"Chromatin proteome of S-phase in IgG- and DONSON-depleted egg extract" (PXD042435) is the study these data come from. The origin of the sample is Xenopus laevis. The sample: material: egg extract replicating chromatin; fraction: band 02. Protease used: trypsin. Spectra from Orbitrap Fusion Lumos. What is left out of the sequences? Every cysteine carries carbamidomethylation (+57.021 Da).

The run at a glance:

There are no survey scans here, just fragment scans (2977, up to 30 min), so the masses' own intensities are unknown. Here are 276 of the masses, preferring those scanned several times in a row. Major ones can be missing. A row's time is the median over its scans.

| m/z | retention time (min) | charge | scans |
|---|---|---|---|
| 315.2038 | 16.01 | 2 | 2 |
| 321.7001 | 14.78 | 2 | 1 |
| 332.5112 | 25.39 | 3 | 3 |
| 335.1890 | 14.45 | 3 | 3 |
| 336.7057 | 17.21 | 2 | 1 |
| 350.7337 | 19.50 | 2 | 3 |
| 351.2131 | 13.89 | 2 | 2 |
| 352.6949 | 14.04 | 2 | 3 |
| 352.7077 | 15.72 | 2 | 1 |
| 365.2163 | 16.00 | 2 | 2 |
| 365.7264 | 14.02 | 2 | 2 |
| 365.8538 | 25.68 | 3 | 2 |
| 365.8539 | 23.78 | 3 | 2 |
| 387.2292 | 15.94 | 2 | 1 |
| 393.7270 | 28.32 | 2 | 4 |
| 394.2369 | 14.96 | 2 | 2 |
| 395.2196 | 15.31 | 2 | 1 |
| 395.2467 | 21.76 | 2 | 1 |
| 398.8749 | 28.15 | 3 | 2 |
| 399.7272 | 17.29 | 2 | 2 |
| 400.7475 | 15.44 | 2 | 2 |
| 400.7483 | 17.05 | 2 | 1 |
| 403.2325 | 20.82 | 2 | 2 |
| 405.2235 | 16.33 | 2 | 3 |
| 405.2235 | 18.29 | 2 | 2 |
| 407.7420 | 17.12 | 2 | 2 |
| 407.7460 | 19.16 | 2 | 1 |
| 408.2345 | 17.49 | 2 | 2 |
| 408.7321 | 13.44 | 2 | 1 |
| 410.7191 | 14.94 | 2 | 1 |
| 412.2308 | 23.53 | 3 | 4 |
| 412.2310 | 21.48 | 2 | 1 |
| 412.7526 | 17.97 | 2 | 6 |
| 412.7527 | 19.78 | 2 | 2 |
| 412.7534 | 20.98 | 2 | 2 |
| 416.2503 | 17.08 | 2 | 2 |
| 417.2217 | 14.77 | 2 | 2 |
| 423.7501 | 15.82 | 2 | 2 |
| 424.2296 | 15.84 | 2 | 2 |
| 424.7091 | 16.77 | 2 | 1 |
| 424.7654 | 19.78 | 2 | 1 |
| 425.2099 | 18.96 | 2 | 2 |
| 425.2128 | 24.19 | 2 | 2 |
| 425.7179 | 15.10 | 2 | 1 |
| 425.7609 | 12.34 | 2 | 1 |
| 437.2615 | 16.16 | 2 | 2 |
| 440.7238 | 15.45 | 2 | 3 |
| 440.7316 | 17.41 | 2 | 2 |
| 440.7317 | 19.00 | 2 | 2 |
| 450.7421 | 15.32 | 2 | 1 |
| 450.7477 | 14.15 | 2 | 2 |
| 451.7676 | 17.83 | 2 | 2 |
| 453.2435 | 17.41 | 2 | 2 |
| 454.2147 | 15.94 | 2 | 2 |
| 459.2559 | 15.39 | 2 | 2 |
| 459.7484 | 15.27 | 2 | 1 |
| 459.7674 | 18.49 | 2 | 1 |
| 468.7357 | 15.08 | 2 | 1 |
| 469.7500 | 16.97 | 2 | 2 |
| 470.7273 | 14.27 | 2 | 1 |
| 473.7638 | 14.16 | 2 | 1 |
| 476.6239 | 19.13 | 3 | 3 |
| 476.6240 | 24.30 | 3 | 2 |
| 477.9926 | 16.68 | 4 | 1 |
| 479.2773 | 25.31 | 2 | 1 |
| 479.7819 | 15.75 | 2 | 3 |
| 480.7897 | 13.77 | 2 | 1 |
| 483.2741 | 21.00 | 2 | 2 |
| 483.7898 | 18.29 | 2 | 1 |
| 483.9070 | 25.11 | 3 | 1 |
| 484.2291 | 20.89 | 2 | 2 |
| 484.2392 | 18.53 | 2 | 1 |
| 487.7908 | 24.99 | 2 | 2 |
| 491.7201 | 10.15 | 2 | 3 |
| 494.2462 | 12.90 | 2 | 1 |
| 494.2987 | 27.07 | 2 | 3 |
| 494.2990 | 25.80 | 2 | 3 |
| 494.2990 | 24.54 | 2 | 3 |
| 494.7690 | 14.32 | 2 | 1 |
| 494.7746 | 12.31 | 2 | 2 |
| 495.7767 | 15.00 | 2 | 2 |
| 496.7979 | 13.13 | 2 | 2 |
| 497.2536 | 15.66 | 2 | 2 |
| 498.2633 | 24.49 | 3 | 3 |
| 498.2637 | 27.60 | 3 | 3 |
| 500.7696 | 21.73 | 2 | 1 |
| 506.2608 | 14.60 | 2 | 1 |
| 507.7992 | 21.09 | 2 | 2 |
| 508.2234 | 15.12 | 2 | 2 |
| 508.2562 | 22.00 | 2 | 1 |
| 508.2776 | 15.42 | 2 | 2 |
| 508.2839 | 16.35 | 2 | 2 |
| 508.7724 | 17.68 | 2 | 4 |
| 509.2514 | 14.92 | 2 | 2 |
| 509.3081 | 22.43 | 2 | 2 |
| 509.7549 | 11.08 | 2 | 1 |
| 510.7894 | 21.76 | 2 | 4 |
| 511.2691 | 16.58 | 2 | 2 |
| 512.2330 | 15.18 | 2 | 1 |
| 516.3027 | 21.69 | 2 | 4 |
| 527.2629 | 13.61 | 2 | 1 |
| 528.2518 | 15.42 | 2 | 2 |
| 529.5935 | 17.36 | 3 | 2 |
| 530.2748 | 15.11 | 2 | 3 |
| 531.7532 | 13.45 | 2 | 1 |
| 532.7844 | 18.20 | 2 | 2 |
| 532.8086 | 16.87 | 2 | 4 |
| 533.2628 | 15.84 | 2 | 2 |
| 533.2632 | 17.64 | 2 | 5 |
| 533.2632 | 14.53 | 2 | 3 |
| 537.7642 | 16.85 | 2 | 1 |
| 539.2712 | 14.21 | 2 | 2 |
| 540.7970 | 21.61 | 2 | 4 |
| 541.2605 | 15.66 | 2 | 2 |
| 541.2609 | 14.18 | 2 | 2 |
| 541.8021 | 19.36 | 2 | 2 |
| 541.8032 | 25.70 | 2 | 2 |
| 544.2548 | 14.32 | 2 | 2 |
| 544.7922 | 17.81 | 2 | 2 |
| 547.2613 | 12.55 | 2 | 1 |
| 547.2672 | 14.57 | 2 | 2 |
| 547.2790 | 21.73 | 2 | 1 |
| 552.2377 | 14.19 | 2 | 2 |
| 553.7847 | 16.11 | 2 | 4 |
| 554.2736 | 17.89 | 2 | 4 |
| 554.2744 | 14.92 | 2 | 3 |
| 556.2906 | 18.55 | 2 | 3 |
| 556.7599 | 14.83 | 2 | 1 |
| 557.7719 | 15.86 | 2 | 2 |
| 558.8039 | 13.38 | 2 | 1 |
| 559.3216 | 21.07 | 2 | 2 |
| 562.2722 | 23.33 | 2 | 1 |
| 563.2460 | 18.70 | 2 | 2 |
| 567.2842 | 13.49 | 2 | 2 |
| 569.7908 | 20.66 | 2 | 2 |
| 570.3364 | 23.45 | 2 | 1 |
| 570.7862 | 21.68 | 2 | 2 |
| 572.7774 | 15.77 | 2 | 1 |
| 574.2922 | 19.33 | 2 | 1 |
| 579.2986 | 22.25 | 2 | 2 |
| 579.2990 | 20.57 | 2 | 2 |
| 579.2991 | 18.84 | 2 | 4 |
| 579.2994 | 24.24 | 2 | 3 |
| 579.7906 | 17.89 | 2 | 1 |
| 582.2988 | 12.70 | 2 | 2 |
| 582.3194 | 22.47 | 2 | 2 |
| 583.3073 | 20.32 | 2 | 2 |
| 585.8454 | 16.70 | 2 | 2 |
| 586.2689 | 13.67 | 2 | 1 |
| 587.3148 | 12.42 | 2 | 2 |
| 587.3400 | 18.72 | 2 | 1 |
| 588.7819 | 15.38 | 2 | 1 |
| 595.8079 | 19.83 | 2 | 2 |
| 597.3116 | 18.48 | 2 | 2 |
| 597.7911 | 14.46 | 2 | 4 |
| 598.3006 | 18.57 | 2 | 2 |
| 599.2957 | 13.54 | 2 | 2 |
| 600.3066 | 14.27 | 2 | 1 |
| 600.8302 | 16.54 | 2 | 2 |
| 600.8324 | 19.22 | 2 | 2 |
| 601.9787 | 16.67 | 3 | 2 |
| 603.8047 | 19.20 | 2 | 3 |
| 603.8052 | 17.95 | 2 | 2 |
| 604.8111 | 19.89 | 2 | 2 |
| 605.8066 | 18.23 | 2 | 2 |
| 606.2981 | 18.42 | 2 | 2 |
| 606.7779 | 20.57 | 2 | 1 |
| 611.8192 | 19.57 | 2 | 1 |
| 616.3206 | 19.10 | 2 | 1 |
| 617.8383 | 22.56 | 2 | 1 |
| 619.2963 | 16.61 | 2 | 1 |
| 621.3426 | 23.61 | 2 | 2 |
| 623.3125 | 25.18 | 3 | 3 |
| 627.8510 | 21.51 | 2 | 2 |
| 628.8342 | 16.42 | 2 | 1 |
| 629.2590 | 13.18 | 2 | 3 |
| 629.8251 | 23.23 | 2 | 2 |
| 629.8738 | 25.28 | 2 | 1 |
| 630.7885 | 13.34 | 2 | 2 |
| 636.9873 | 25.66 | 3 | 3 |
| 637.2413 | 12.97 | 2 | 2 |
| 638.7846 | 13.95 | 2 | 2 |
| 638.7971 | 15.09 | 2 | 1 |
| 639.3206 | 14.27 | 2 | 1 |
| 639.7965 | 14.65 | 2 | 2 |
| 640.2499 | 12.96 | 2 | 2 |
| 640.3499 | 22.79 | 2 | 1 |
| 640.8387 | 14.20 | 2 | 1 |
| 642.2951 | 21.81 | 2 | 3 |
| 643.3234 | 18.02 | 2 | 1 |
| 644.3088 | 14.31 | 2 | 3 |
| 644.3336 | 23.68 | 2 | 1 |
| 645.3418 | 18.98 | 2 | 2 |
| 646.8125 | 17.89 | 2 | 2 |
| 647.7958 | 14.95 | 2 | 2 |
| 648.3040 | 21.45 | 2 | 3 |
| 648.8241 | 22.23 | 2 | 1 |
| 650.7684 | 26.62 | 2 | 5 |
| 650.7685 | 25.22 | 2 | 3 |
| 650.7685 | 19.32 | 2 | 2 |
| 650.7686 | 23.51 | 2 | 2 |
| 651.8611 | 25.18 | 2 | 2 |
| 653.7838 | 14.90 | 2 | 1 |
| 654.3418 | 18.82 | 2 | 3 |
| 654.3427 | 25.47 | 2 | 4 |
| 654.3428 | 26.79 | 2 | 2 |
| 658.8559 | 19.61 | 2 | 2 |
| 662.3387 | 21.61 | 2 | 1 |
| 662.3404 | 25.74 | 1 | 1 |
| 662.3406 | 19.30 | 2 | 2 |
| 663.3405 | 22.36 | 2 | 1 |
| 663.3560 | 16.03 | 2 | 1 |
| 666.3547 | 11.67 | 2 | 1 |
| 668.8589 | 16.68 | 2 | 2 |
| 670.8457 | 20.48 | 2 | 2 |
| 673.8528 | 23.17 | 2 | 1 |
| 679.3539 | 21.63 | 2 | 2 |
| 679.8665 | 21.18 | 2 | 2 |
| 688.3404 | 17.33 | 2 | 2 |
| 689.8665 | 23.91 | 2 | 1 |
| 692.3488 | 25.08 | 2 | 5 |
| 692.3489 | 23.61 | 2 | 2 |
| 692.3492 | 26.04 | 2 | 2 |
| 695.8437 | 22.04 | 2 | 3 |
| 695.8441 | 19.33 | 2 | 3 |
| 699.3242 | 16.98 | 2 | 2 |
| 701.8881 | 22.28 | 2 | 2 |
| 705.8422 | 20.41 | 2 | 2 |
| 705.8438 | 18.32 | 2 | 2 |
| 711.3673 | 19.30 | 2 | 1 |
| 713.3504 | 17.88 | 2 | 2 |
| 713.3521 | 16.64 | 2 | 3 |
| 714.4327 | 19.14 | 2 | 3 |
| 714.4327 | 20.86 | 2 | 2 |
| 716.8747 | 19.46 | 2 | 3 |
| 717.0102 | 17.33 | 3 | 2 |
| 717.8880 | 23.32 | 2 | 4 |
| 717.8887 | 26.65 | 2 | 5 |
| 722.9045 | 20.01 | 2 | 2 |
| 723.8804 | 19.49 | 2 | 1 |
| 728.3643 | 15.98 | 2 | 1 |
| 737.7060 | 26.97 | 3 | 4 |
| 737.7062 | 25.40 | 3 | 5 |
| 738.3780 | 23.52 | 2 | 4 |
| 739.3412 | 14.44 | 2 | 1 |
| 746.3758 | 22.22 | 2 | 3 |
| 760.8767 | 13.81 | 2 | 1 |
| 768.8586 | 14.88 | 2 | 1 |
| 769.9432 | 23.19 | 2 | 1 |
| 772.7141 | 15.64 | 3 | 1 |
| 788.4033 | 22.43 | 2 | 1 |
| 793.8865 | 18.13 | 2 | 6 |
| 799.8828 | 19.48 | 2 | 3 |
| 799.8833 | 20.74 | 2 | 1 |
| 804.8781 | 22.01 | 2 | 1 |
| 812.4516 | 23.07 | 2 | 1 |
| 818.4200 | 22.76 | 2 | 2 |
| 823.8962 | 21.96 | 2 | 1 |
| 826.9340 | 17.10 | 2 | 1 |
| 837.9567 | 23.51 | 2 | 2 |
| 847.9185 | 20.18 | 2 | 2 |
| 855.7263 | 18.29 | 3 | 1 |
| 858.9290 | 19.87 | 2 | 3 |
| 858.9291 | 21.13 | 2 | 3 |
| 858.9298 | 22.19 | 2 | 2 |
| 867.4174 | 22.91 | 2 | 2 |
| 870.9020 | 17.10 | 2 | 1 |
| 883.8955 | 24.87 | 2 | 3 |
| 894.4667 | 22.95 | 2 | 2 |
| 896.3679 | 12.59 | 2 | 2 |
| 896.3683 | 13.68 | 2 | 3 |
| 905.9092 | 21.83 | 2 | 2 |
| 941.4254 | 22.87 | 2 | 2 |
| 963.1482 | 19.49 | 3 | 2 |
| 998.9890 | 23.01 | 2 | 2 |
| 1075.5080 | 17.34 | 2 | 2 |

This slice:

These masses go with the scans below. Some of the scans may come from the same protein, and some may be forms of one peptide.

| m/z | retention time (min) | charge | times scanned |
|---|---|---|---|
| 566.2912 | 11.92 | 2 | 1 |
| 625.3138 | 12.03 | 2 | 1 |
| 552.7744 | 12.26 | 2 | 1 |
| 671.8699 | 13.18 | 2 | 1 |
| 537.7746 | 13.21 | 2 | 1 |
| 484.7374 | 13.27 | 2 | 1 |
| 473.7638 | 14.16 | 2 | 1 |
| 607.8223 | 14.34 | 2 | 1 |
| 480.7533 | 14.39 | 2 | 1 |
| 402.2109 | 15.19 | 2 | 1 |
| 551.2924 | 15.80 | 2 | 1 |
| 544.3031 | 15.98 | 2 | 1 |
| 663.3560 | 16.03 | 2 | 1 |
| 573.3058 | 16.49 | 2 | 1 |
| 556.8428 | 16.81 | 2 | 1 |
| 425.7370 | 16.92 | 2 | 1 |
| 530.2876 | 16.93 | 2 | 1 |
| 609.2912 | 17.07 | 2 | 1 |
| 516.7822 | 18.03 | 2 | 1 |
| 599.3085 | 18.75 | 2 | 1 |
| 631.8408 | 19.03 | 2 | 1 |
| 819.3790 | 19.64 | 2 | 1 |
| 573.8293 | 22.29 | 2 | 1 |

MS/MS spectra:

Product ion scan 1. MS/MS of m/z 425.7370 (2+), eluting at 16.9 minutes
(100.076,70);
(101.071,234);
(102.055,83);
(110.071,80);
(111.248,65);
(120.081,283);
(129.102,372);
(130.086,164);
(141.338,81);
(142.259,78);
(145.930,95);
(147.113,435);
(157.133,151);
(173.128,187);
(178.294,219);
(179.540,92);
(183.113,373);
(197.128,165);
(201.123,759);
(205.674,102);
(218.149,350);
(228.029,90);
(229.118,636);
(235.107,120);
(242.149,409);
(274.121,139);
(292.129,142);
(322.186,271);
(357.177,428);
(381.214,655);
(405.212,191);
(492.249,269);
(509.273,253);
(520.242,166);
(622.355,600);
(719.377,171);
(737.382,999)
Explained peaks: [(147.113, "y1 +K"), (218.149, "y2 +A"), (381.214, "y3 +Y"), (509.273, "y4 +Q"), (622.355, "y5 +L"), (737.382, "y6 +D"), (229.118, "b2 +LD"), (129.102, "y1-H2O"), (130.086, "y1-NH3"), (492.249, "y4-NH3"), (719.377, "y6-H2O"), (201.123, "a2"), (235.107, "internal YA"), (242.149, "internal LQ"), (292.129, "internal QY"), (357.177, "internal DLQ"), (405.212, "internal LQY"), (520.242, "internal DLQY"), (101.071, "imm Q")]
Top hit: LDLQYAK
Certainty: 0.95
Alternative assignments: -

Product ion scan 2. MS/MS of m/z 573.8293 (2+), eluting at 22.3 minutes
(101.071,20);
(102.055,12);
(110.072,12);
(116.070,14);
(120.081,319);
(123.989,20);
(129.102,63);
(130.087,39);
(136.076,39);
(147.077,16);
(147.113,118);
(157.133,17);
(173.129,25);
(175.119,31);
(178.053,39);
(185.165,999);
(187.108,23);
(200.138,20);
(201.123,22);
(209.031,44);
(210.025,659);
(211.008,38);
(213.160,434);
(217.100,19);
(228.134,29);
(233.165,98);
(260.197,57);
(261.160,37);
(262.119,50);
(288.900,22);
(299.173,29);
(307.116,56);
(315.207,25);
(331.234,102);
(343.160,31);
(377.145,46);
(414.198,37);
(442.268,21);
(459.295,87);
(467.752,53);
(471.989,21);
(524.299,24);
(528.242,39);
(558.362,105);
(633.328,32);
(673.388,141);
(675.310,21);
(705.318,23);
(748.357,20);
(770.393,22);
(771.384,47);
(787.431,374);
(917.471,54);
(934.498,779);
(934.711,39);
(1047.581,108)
Explained peaks: [(147.113, "y1 +K"), (260.197, "y2 +L"), (331.234, "y3 +A"), (459.295, "y4 +Q"), (558.362, "y5 +V"), (673.388, "y6 +D"), (787.431, "y7 +N"), (934.498, "y8 +F"), (467.752, "y8^2"), (1047.581, "y9 +L"), (524.299, "y9^2"), (213.160, "b2 +VL"), (129.102, "y1-H2O"), (130.087, "y1-NH3"), (442.268, "y4-NH3"), (917.471, "y8-NH3"), (185.165, "a2"), (200.138, "internal VQ-CO"), (228.134, "internal VQ"), (233.165, "internal LF-CO"), (261.160, "internal LF"), (262.119, "internal FN"), (299.173, "internal VQA"), (343.160, "internal DVQ"), (377.145, "internal FND"), (414.198, "internal DVQA"), (101.071, "imm Q"), (120.081, "imm F")]
Top hit: VLFNDVQALK
Certainty: 0.99
Alternative assignments: -

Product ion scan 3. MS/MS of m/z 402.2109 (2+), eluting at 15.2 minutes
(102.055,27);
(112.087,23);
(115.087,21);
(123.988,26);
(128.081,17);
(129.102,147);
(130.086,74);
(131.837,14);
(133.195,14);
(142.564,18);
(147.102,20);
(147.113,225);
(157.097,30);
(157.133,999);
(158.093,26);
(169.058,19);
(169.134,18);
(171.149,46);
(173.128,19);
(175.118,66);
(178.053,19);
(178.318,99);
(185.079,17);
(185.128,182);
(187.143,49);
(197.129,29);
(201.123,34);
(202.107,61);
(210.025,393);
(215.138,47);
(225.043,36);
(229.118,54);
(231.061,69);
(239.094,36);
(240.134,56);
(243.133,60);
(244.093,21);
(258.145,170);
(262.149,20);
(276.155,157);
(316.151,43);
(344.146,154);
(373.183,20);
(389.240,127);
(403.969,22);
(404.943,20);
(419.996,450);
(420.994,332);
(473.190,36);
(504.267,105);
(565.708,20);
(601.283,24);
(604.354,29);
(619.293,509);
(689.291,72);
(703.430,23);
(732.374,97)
Explained peaks: [(147.113, "y1 +K"), (276.155, "y2 +E"), (389.240, "y3 +L"), (504.267, "y4 +D"), (619.293, "y5 +D"), (732.374, "y6 +L"), (185.128, "b2 +AL"), (129.102, "y1-H2O"), (130.086, "y1-NH3"), (258.145, "y2-H2O"), (601.283, "y5-H2O"), (157.133, "a2"), (201.123, "internal LD-CO"), (215.138, "internal LE-CO"), (229.118, "internal LD"), (231.061, "internal DD"), (243.133, "internal LE"), (344.146, "internal LDD"), (473.190, "internal DDLE"), (102.055, "imm E")]
Top hit: ALDDLEK
Certainty: 0.99
Alternative assignments: -

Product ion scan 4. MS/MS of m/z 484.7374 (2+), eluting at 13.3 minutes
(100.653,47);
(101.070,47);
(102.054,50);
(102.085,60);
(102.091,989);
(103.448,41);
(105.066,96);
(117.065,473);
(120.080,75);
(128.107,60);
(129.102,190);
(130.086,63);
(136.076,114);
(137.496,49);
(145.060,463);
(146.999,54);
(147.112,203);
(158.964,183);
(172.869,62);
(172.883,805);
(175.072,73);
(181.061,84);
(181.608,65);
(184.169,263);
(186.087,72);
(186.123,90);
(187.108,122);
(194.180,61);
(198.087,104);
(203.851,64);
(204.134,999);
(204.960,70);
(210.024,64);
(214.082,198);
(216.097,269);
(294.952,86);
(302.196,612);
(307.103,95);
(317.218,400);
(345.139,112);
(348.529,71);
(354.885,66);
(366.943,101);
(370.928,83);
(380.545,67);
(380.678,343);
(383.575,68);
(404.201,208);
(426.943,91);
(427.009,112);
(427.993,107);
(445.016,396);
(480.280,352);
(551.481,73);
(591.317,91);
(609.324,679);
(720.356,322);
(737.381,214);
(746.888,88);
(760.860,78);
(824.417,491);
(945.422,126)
Explained peaks: [(147.112, "y1 +K"), (204.134, "y2 +G"), (317.218, "y3 +L"), (480.280, "y4 +Y"), (609.324, "y5 +E"), (737.381, "y6 +Q"), (824.417, "y7 +S"), (145.060, "b2 +GS"), (129.102, "y1-H2O"), (130.086, "y1-NH3"), (186.123, "y2-H2O"), (187.108, "y2-NH3"), (591.317, "y5-H2O"), (720.356, "y6-NH3"), (404.201, "y7-NH3^2"), (214.082, "b3-H2O"), (117.065, "a2"), (175.072, "internal SS"), (198.087, "internal SQ-H2O"), (216.097, "internal SQ"), (345.139, "internal SQE"), (101.070, "imm Q"), (102.054, "imm E"), (136.076, "imm Y")]
Top hit: GSSQEYLGK
Certainty: 0.99
Alternative assignments: -

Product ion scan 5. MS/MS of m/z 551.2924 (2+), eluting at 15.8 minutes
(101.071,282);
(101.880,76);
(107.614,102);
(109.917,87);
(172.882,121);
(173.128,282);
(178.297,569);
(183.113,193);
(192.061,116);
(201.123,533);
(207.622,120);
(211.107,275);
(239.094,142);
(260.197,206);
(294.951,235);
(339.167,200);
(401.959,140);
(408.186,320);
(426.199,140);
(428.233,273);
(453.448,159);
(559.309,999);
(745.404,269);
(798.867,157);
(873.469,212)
Explained peaks: [(260.197, "y2 +LK"), (559.309, "y5 +PSD"), (745.404, "y7 +SV"), (873.469, "y8 +Q"), (428.233, "y8-H2O^2"), (211.107, "b2-H2O"), (339.167, "b3-H2O"), (426.199, "b4-H2O"), (201.123, "a2"), (101.071, "imm Q")]
Top hit: EVQSVPSDLK
Certainty: 0.90
Alternative assignments: -

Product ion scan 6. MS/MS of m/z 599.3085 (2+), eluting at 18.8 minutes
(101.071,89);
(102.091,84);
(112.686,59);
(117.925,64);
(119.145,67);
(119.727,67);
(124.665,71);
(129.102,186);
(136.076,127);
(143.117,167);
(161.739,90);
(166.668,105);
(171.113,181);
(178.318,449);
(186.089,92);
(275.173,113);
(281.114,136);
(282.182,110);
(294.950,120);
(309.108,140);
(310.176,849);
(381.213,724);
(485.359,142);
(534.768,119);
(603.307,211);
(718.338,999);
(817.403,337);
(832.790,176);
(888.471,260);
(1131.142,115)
Explained peaks: [(275.173, "y2 +QK"), (603.307, "y5 +AEQ"), (718.338, "y6 +D"), (817.403, "y7 +V"), (310.176, "b3 +[Gln->pyro-Glu]-QVV"), (381.213, "b4 +A"), (129.102, "y1-H2O"), (282.182, "a3"), (143.117, "internal VA-CO"), (171.113, "internal VA"), (101.071, "imm Q")]
Top hit: [Gln->pyro-Glu]-QVVAVDAEQQK
Certainty: 0.99
Alternative assignments: -

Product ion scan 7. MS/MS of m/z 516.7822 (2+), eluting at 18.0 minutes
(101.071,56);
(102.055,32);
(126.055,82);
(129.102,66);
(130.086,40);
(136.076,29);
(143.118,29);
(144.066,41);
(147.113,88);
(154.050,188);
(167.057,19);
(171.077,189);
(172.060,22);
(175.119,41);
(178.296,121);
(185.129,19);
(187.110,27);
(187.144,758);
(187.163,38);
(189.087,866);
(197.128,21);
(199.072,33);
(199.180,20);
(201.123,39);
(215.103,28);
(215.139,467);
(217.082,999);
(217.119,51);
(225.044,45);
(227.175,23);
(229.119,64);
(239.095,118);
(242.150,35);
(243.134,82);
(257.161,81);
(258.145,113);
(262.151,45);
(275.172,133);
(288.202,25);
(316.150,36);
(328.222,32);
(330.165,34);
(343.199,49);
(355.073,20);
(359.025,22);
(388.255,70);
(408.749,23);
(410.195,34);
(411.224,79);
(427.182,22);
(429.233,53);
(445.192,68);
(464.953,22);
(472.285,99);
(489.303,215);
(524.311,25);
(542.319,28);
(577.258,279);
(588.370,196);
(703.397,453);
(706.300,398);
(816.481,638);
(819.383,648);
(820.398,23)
Explained peaks: [(147.113, "y1 +K"), (275.172, "y2 +Q"), (388.255, "y3 +L"), (489.303, "y4 +T"), (588.370, "y5 +V"), (703.397, "y6 +D"), (816.481, "y7 +L"), (408.749, "y7^2"), (217.082, "b2 +SE"), (330.165, "b3 +L"), (445.192, "b4 +D"), (129.102, "y1-H2O"), (130.086, "y1-NH3"), (257.161, "y2-H2O"), (258.145, "y2-NH3"), (343.199, "y6-H2O^2"), (199.072, "b2-H2O"), (427.182, "b4-H2O"), (189.087, "a2"), (187.144, "internal TL-CO"), (197.128, "internal TL-H2O"), (201.123, "internal VT"), (215.103, "internal DV"), (215.139, "internal TL"), (229.119, "internal LD"), (242.150, "internal LQ"), (243.134, "internal EL"), (316.150, "internal DVT"), (429.233, "internal LDVT"), (101.071, "imm Q"), (102.055, "imm E")]
Top hit: SELDVTLQK
Certainty: 0.99
Alternative assignments: -

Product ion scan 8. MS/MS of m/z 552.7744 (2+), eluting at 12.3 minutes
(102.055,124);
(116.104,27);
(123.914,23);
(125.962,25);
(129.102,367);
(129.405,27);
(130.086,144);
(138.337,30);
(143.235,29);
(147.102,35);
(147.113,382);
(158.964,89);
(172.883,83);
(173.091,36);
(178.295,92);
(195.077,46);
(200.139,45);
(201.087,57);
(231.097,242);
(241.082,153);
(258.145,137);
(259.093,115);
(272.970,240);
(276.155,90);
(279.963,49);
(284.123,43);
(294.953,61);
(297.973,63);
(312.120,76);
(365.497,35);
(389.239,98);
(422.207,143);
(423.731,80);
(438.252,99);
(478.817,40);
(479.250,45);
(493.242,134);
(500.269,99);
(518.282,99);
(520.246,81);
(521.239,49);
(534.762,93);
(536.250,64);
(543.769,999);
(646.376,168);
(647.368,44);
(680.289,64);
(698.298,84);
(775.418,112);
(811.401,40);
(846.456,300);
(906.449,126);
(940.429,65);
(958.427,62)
Explained peaks: [(147.113, "y1 +K"), (276.155, "y2 +E"), (389.239, "y3 +L"), (518.282, "y4 +E"), (646.376, "y5 +K"), (775.418, "y6 +E"), (846.456, "y7 +A"), (423.731, "y7^2"), (259.093, "b2 +EE"), (958.427, "b8"), (129.102, "y1-H2O"), (130.086, "y1-NH3"), (258.145, "y2-H2O"), (500.269, "y4-H2O"), (479.250, "y8-H2O^2"), (241.082, "b2-H2O"), (312.120, "b3-H2O"), (698.298, "b6-H2O"), (940.429, "b8-H2O"), (102.055, "a1"), (231.097, "a2"), (543.769, "p-H2O^2"), (173.091, "internal EA-CO"), (201.087, "internal EA")]
Top hit: EEAEKELEK
Certainty: 0.99
Alternative assignments: -

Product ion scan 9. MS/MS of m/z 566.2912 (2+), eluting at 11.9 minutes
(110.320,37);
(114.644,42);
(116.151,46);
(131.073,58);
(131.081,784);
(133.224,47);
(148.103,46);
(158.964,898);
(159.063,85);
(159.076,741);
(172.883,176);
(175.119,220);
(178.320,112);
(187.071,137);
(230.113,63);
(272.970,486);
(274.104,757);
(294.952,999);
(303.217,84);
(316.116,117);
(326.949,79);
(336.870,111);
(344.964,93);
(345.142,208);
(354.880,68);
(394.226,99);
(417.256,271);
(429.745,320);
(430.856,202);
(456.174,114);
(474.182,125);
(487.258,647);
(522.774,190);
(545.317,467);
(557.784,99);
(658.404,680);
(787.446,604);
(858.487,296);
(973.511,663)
Explained peaks: [(175.119, "y1 +R"), (303.217, "y2 +K"), (417.256, "y3 +N"), (545.317, "y4 +Q"), (658.404, "y5 +L"), (787.446, "y6 +E"), (394.226, "y6^2"), (858.487, "y7 +A"), (429.745, "y7^2"), (973.511, "y8 +D"), (487.258, "y8^2"), (522.774, "y9^2 +A"), (159.076, "b2 +SA"), (274.104, "b3 +D"), (345.142, "b4 +A"), (474.182, "b5 +E"), (456.174, "b5-H2O"), (131.081, "a2"), (557.784, "p-NH3^2"), (187.071, "internal AD"), (316.116, "internal DAE")]
Top hit: SADAELQNKR
Certainty: 0.99
Alternative assignments: -

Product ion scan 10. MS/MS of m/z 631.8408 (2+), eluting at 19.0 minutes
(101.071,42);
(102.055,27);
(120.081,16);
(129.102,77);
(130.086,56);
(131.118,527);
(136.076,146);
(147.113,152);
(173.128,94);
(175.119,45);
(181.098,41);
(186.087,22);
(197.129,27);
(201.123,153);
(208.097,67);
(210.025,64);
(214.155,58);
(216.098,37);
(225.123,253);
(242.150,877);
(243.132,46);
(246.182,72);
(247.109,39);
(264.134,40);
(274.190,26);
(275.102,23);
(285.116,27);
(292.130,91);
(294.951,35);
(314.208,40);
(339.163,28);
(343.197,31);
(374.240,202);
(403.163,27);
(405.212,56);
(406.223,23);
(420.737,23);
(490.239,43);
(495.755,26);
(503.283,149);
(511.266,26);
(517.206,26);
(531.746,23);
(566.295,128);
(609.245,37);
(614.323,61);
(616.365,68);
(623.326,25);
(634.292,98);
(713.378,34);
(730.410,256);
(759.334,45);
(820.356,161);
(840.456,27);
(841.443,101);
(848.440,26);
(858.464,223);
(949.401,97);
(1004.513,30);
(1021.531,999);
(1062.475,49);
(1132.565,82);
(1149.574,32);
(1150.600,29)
Explained peaks: [(147.113, "y1 +K"), (246.182, "y2 +V"), (374.240, "y4 +GA"), (503.283, "y5 +E"), (616.365, "y6 +L"), (730.410, "y7 +N"), (858.464, "y8 +Q"), (1021.531, "y9 +Y"), (511.266, "y9^2"), (242.150, "b2 +LQ"), (405.212, "b3 +Y"), (129.102, "y1-H2O"), (130.086, "y1-NH3"), (713.378, "y7-NH3"), (840.456, "y8-H2O"), (841.443, "y8-NH3"), (420.737, "y8-H2O^2"), (1004.513, "y9-NH3"), (1132.565, "y10-NH3"), (566.295, "y10-H2O^2"), (225.123, "b2-NH3"), (214.155, "a2"), (623.326, "p-NH3^2"), (243.132, "internal LE"), (264.134, "internal QY-CO"), (292.130, "internal QY"), (101.071, "imm Q"), (102.055, "imm E"), (136.076, "imm Y")]
Top hit: LQYQNLEGAVK
Certainty: 0.99
Alternative assignments: -
Another precursor seems to contribute: SLLEGEGSSGGGGR, 2+, precursor 631.80. Ions: y1 175.119, b2 201.123, b3 314.208, y6 490.239, y8 634.292, y10 820.356, y11 949.401, y12 1062.475

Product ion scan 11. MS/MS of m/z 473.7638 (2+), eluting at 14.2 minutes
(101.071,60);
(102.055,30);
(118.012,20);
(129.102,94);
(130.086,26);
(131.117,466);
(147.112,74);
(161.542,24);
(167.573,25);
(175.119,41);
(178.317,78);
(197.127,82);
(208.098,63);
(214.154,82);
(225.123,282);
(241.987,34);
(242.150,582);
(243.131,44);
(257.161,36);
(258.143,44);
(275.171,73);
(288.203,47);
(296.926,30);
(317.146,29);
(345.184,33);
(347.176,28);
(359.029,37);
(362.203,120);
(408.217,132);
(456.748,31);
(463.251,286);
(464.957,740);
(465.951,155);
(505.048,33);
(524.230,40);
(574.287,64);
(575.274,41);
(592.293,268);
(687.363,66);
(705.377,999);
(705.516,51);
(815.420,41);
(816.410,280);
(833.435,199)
Explained peaks: [(147.112, "y1 +K"), (275.171, "y2 +Q"), (362.203, "y3 +S"), (463.251, "y4 +T"), (592.293, "y5 +E"), (705.377, "y6 +L"), (833.435, "y7 +Q"), (242.150, "b2 +IQ"), (129.102, "y1-H2O"), (130.086, "y1-NH3"), (257.161, "y2-H2O"), (258.143, "y2-NH3"), (574.287, "y5-H2O"), (687.363, "y6-H2O"), (815.420, "y7-H2O"), (816.410, "y7-NH3"), (408.217, "y7-H2O^2"), (225.123, "b2-NH3"), (214.154, "a2"), (317.146, "internal TSQ"), (101.071, "imm Q"), (102.055, "imm E")]
Top hit: IQLETSQK
Certainty: 0.99
Alternative assignments: -

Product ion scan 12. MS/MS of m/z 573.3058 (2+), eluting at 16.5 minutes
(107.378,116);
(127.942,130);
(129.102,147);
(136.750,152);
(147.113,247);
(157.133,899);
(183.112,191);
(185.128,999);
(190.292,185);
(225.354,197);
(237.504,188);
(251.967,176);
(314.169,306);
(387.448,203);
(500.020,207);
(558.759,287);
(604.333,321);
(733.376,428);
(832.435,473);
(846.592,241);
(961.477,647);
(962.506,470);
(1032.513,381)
Explained peaks: [(147.113, "y1 +K"), (604.333, "y5"), (733.376, "y6 +E"), (832.435, "y7 +V"), (961.477, "y8 +E"), (1032.513, "y9 +A"), (185.128, "b2 +LA"), (314.169, "b3 +E"), (129.102, "y1-H2O"), (157.133, "a2")]
Top hit: LAEVESQLEK
Certainty: 0.99
Alternative assignments: -

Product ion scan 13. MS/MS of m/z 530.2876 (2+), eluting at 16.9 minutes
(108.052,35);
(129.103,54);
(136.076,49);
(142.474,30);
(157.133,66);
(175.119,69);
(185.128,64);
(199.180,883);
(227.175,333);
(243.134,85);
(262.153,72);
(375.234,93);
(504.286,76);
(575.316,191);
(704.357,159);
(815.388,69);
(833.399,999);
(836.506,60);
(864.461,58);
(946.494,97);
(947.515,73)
Explained peaks: [(175.119, "y1 +R"), (262.153, "y2 +S"), (375.234, "y3 +I"), (575.316, "y5 +AE"), (704.357, "y6 +E"), (833.399, "y7 +E"), (946.494, "y8 +I"), (227.175, "b2 +LI"), (815.388, "y7-H2O"), (199.180, "a2"), (243.134, "internal IE")]
Top hit: LIEEAEISR
Certainty: 0.99
Alternative assignments: -

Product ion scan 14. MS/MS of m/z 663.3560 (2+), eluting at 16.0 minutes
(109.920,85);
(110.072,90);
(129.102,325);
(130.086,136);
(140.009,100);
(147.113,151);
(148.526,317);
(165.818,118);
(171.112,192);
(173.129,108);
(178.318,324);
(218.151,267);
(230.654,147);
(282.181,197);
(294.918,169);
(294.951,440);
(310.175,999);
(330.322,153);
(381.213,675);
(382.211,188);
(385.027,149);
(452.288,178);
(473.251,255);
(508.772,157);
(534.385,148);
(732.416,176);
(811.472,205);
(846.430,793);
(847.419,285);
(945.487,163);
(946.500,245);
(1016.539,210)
Relative to scan 6, the neutral mass is about 128.10 Da heavier. The peaks in common include that scan's b3 and b4. Shifted by that mass: scan 6's y6 to 846.430 (y7 here).
Explained peaks: [(147.113, "y1 +K"), (846.430, "y7"), (473.251, "y8^2 +V"), (1016.539, "y9 +A"), (508.772, "y9^2"), (310.175, "b3 +[Gln->pyro-Glu]-QVV"), (381.213, "b4 +A"), (129.102, "y1-H2O"), (130.086, "y1-NH3"), (282.181, "a3"), (171.112, "internal VA")]
Top hit: [Gln->pyro-Glu]-QVVAVDAEQQKK
Certainty: 0.90
Alternative assignments: -

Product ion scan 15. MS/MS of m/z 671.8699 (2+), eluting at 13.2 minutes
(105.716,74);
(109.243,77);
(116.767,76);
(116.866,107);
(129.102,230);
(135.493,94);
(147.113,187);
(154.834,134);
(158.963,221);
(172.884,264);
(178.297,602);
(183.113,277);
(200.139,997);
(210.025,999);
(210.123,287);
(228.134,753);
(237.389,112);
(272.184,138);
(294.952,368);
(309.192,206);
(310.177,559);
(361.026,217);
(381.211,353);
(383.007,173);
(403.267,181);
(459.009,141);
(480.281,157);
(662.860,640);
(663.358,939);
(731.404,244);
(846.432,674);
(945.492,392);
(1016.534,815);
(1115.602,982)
Compared with scan 14, the neutral mass is about 17.03 Da heavier. The peaks in common include that scan's y1, y7 and y9.
Explained peaks: [(147.113, "y1 +K"), (403.267, "y3 +QK"), (731.404, "y6 +AEQ"), (846.432, "y7 +D"), (945.492, "y8 +V"), (1016.534, "y9 +A"), (1115.602, "y10 +V"), (228.134, "b2 +QV"), (129.102, "y1-H2O"), (210.123, "b2-H2O"), (309.192, "b3-H2O"), (310.177, "b3-NH3"), (381.211, "b4-NH3"), (480.281, "b5-NH3"), (200.139, "a2"), (662.860, "p-H2O^2"), (663.358, "p-NH3^2")]
Top hit: QVVAVDAEQQKK
Certainty: 0.99
Alternative assignments: -

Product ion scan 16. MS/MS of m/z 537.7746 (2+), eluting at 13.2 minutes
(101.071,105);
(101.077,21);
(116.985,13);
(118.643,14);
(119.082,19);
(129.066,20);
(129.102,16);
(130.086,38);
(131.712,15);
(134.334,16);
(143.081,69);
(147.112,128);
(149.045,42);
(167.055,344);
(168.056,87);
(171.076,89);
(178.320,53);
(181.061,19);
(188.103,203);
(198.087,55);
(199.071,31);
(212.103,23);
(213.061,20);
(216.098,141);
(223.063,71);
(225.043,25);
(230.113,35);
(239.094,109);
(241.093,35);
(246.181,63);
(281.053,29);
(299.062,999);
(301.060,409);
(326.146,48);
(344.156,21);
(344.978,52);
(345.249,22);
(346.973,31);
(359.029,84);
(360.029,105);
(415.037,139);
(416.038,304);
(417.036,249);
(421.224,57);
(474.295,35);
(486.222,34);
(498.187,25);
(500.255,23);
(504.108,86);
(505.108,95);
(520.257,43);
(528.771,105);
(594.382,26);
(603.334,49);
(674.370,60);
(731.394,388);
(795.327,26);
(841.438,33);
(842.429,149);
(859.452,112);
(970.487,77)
Explained peaks: [(147.112, "y1 +K"), (246.181, "y2 +V"), (345.249, "y3 +V"), (474.295, "y4 +E"), (603.334, "y5 +E"), (674.370, "y6 +A"), (731.394, "y7 +G"), (859.452, "y8 +Q"), (216.098, "b2 +NT"), (344.156, "b3 +Q"), (129.102, "y1-H2O"), (130.086, "y1-NH3"), (841.438, "y8-H2O"), (842.429, "y8-NH3"), (421.224, "y8-H2O^2"), (198.087, "b2-H2O"), (199.071, "b2-NH3"), (326.146, "b3-H2O"), (188.103, "a2"), (528.771, "p-H2O^2"), (101.071, "imm Q")]
Top hit: NTQGAEEVVK
Certainty: 0.99
Alternative assignments: -

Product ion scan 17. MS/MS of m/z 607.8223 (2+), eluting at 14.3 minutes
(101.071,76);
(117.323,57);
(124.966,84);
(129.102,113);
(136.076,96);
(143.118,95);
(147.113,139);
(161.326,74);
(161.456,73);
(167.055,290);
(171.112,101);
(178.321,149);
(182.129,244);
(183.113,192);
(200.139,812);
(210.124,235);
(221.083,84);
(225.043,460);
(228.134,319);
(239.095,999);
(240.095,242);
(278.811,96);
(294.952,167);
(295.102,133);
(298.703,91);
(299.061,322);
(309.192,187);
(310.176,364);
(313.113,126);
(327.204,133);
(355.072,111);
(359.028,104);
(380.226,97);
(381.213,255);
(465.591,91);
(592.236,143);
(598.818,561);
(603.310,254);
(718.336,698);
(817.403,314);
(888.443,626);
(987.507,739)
Compared with scan 6, the neutral mass is about 17.03 Da heavier. Shared peaks include that scan's y5, y6 and y7. Moved by the same mass: scan 6's b3 to 327.204.
Explained peaks: [(147.113, "y1 +K"), (603.310, "y5"), (718.336, "y6 +D"), (817.403, "y7 +V"), (888.443, "y8 +A"), (987.507, "y9 +V"), (228.134, "b2 +QV"), (327.204, "b3 +V"), (129.102, "y1-H2O"), (210.124, "b2-H2O"), (309.192, "b3-H2O"), (310.176, "b3-NH3"), (380.226, "b4-H2O"), (381.213, "b4-NH3"), (101.071, "a1"), (200.139, "a2"), (598.818, "p-H2O^2"), (143.118, "internal VA-CO"), (171.112, "internal VA")]
Top hit: QVVAVDAEQQK
Certainty: 0.99
Alternative assignments: -

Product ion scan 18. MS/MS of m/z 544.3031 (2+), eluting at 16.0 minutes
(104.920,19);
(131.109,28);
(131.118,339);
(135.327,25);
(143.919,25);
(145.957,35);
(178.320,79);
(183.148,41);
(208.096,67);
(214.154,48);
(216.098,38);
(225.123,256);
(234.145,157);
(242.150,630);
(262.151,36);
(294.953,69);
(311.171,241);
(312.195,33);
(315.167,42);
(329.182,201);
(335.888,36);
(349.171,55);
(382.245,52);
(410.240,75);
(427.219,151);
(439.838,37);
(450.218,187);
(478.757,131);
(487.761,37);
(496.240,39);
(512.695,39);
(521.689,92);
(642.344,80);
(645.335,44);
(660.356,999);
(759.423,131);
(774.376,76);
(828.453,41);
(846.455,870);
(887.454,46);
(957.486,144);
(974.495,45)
Explained peaks: [(234.145, "y2 +SK"), (349.171, "y3 +D"), (450.218, "y4 +T"), (660.356, "y6 +PI"), (759.423, "y7 +V"), (846.455, "y8 +S"), (487.761, "y9^2 +Q"), (242.150, "b2 +IQ"), (329.182, "b3 +S"), (642.344, "y6-H2O"), (828.453, "y8-H2O"), (957.486, "y9-NH3"), (478.757, "y9-H2O^2"), (225.123, "b2-NH3"), (311.171, "b3-H2O"), (410.240, "b4-H2O"), (214.154, "a2"), (216.098, "internal QS"), (315.167, "internal QSV"), (427.219, "internal PITD")]
Top hit: IQSVPITDSK
Certainty: 0.99
Alternative assignments: -
Another precursor seems to contribute: LSIEAQEAAR, 2+, precursor 544.29. Ions: y6 645.335, y7 774.376, y8 887.454, y9 974.495

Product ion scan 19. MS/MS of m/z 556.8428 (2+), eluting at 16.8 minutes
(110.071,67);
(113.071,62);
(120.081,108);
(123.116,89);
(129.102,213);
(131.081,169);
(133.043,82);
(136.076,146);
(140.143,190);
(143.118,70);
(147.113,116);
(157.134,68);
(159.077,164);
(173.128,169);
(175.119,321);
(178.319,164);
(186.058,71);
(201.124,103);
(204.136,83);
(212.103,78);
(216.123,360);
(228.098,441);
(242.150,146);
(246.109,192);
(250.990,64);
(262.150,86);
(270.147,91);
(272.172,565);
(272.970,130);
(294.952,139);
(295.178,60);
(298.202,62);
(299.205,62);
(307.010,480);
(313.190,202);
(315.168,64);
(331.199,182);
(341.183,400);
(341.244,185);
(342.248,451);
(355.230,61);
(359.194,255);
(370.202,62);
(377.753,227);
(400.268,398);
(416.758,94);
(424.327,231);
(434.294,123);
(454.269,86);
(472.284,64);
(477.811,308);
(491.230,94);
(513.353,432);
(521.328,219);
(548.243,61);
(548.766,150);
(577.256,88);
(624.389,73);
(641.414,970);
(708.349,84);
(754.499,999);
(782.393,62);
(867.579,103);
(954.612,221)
Explained peaks: [(175.119, "y1 +R"), (272.172, "y2 +P"), (400.268, "y3 +K"), (513.353, "y4 +L"), (641.414, "y5 +Q"), (754.499, "y6 +I"), (377.753, "y6^2"), (867.579, "y7 +I"), (434.294, "y7^2"), (954.612, "y8 +S"), (477.811, "y8^2"), (521.328, "y9^2 +S"), (159.077, "b2 +AS"), (246.109, "b3 +S"), (359.194, "b4 +I"), (472.284, "b5 +I"), (624.389, "y5-NH3"), (228.098, "b3-H2O"), (341.183, "b4-H2O"), (454.269, "b5-H2O"), (131.081, "a2"), (331.199, "a4"), (173.128, "internal SI-CO"), (201.124, "internal SI"), (242.150, "internal IQ")]
Top hit: ASSIIQLKPR
Certainty: 0.99
Alternative assignments: -

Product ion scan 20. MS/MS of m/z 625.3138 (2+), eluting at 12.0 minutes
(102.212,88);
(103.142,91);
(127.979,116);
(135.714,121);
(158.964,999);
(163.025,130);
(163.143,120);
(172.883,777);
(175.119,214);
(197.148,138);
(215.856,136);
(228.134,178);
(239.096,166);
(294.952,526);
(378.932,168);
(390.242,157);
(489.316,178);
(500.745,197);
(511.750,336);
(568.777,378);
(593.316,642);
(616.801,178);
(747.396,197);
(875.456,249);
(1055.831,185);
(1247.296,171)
Explained peaks: [(175.119, "y1 +R"), (390.242, "y3 +SK"), (489.316, "y4 +V"), (747.396, "y6 +EE"), (875.456, "y7 +Q"), (511.750, "y8^2 +M[Oxidation]"), (568.777, "y9^2 +N"), (228.134, "b2 +LN"), (593.316, "p-CH4SO^2"), (616.801, "p-NH3^2")]
Top hit: LNM[Oxidation]QEEVSKR
Certainty: 0.99
Alternative assignments: -

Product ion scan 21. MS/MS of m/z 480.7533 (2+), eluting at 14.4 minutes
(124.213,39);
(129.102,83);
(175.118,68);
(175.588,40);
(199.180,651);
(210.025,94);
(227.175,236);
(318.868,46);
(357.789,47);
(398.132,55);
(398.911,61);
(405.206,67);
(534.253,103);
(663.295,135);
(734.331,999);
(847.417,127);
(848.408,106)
Explained peaks: [(175.118, "y1 +R"), (405.206, "y3 +TE"), (534.253, "y4 +E"), (663.295, "y5 +E"), (734.331, "y6 +A"), (847.417, "y7 +L"), (227.175, "b2 +LL"), (199.180, "a2")]
Top hit: LLAEETER
Certainty: 0.99
Alternative assignments: -

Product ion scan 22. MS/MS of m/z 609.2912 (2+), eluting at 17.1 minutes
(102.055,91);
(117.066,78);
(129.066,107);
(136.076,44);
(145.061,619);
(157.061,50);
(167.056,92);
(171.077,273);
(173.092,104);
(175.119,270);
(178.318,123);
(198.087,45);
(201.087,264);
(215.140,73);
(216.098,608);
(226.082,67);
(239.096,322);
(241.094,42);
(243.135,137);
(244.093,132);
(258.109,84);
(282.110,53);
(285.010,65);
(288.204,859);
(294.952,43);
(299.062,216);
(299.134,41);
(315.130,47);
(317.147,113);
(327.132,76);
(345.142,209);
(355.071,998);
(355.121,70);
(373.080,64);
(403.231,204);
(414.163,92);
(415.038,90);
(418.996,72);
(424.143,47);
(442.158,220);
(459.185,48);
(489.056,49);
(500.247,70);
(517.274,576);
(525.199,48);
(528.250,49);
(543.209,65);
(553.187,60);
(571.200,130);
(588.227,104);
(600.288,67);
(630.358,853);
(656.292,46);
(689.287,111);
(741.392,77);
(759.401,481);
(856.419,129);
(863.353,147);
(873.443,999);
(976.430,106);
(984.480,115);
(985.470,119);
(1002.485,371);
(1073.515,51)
Explained peaks: [(175.119, "y1 +R"), (288.204, "y2 +L"), (403.231, "y3 +D"), (517.274, "y4 +N"), (630.358, "y5 +L"), (759.401, "y6 +E"), (873.443, "y7 +N"), (1002.485, "y8 +E"), (1073.515, "y9 +A"), (145.061, "b2 +SG"), (216.098, "b3 +A"), (345.142, "b4 +E"), (459.185, "b5 +N"), (588.227, "b6 +E"), (500.247, "y4-NH3"), (741.392, "y6-H2O"), (856.419, "y7-NH3"), (984.480, "y8-H2O"), (198.087, "b3-H2O"), (327.132, "b4-H2O"), (442.158, "b5-NH3"), (571.200, "b6-NH3"), (117.066, "a2"), (317.147, "a4"), (600.288, "p-H2O^2"), (129.066, "internal GA"), (173.092, "internal AE-CO"), (201.087, "internal AE"), (215.140, "internal EL-CO"), (226.082, "internal EN-H2O"), (243.135, "internal EL"), (244.093, "internal EN"), (258.109, "internal GAE"), (315.130, "internal AEN"), (102.055, "imm E")]
Top hit: SGAENELNDLR
Certainty: 0.99
Alternative assignments: -

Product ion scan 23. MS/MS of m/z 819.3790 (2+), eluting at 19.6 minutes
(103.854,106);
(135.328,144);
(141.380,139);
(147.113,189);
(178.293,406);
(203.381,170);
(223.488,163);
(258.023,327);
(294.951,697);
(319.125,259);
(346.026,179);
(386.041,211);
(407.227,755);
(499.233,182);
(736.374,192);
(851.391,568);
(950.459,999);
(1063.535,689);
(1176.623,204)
Explained peaks: [(147.113, "y1 +K"), (407.227, "y3 +PY"), (736.374, "y6 +NSQ"), (851.391, "y7 +D"), (950.459, "y8 +V"), (1063.535, "y9 +L"), (1176.623, "y10 +L")]
Top hit: GDECLLVDNSQPYK
Certainty: 0.99
Alternative assignments: -

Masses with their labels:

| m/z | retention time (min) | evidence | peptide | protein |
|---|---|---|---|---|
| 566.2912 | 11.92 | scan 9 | SADAELQNKR | plec.S |
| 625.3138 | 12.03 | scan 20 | LNM[Oxidation]QEEVSKR | plec.S |
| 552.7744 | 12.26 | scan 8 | EEAEKELEK | plec.S |
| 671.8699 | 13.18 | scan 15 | QVVAVDAEQQKK | plec.S |
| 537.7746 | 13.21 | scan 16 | NTQGAEEVVK | plec.S |
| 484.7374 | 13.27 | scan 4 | GSSQEYLGK | plec.S |
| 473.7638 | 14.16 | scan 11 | IQLETSQK | plec.S |
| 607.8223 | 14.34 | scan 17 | QVVAVDAEQQK | plec.S |
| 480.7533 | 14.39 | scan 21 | LLAEETER | plec.S |
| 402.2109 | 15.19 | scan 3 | ALDDLEK | plec.S |
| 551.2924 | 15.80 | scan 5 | EVQSVPSDLK | plec.S |
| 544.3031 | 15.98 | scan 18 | IQSVPITDSK | plec.S |
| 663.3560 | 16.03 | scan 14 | [Gln->pyro-Glu]-QVVAVDAEQQKK | plec.S |
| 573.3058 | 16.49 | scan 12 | LAEVESQLEK | plec.S |
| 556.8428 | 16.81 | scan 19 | ASSIIQLKPR | plec.S |
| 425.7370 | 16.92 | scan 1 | LDLQYAK | plec.S |
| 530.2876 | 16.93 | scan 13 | LIEEAEISR | plec.S |
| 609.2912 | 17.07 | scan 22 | SGAENELNDLR | plec.S |
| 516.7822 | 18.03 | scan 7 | SELDVTLQK | plec.S |
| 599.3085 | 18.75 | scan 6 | [Gln->pyro-Glu]-QVVAVDAEQQK | plec.S |
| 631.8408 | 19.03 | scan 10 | LQYQNLEGAVK | plec.S |
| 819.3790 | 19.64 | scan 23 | GDECLLVDNSQPYK | plec.S |
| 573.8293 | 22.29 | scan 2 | VLFNDVQALK | plec.S |

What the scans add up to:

- Scans 1, 2, 3, 4, 5, 6, 7, 8, 9, 10, 11, 12, 13, 14, 15, 16, 17, 18, 19, 20, 21, 22 and 23: 21 peptides of Plectin isoform X1 (plec.S, A0A8J1L4U2). These scans cover residues 1182-1192, 1292-1301, 1426-1441, 1626-1635, 1663-1676, 1903-1911, 1935-1944, 1952-1961, 2071-2080, 2200-2209, 2233-2254, 2277-2285, 2297-2304, 2307-2317, 2372-2378, 2381-2388, 2411-2420 and 2463-2471 of its 5414 residues.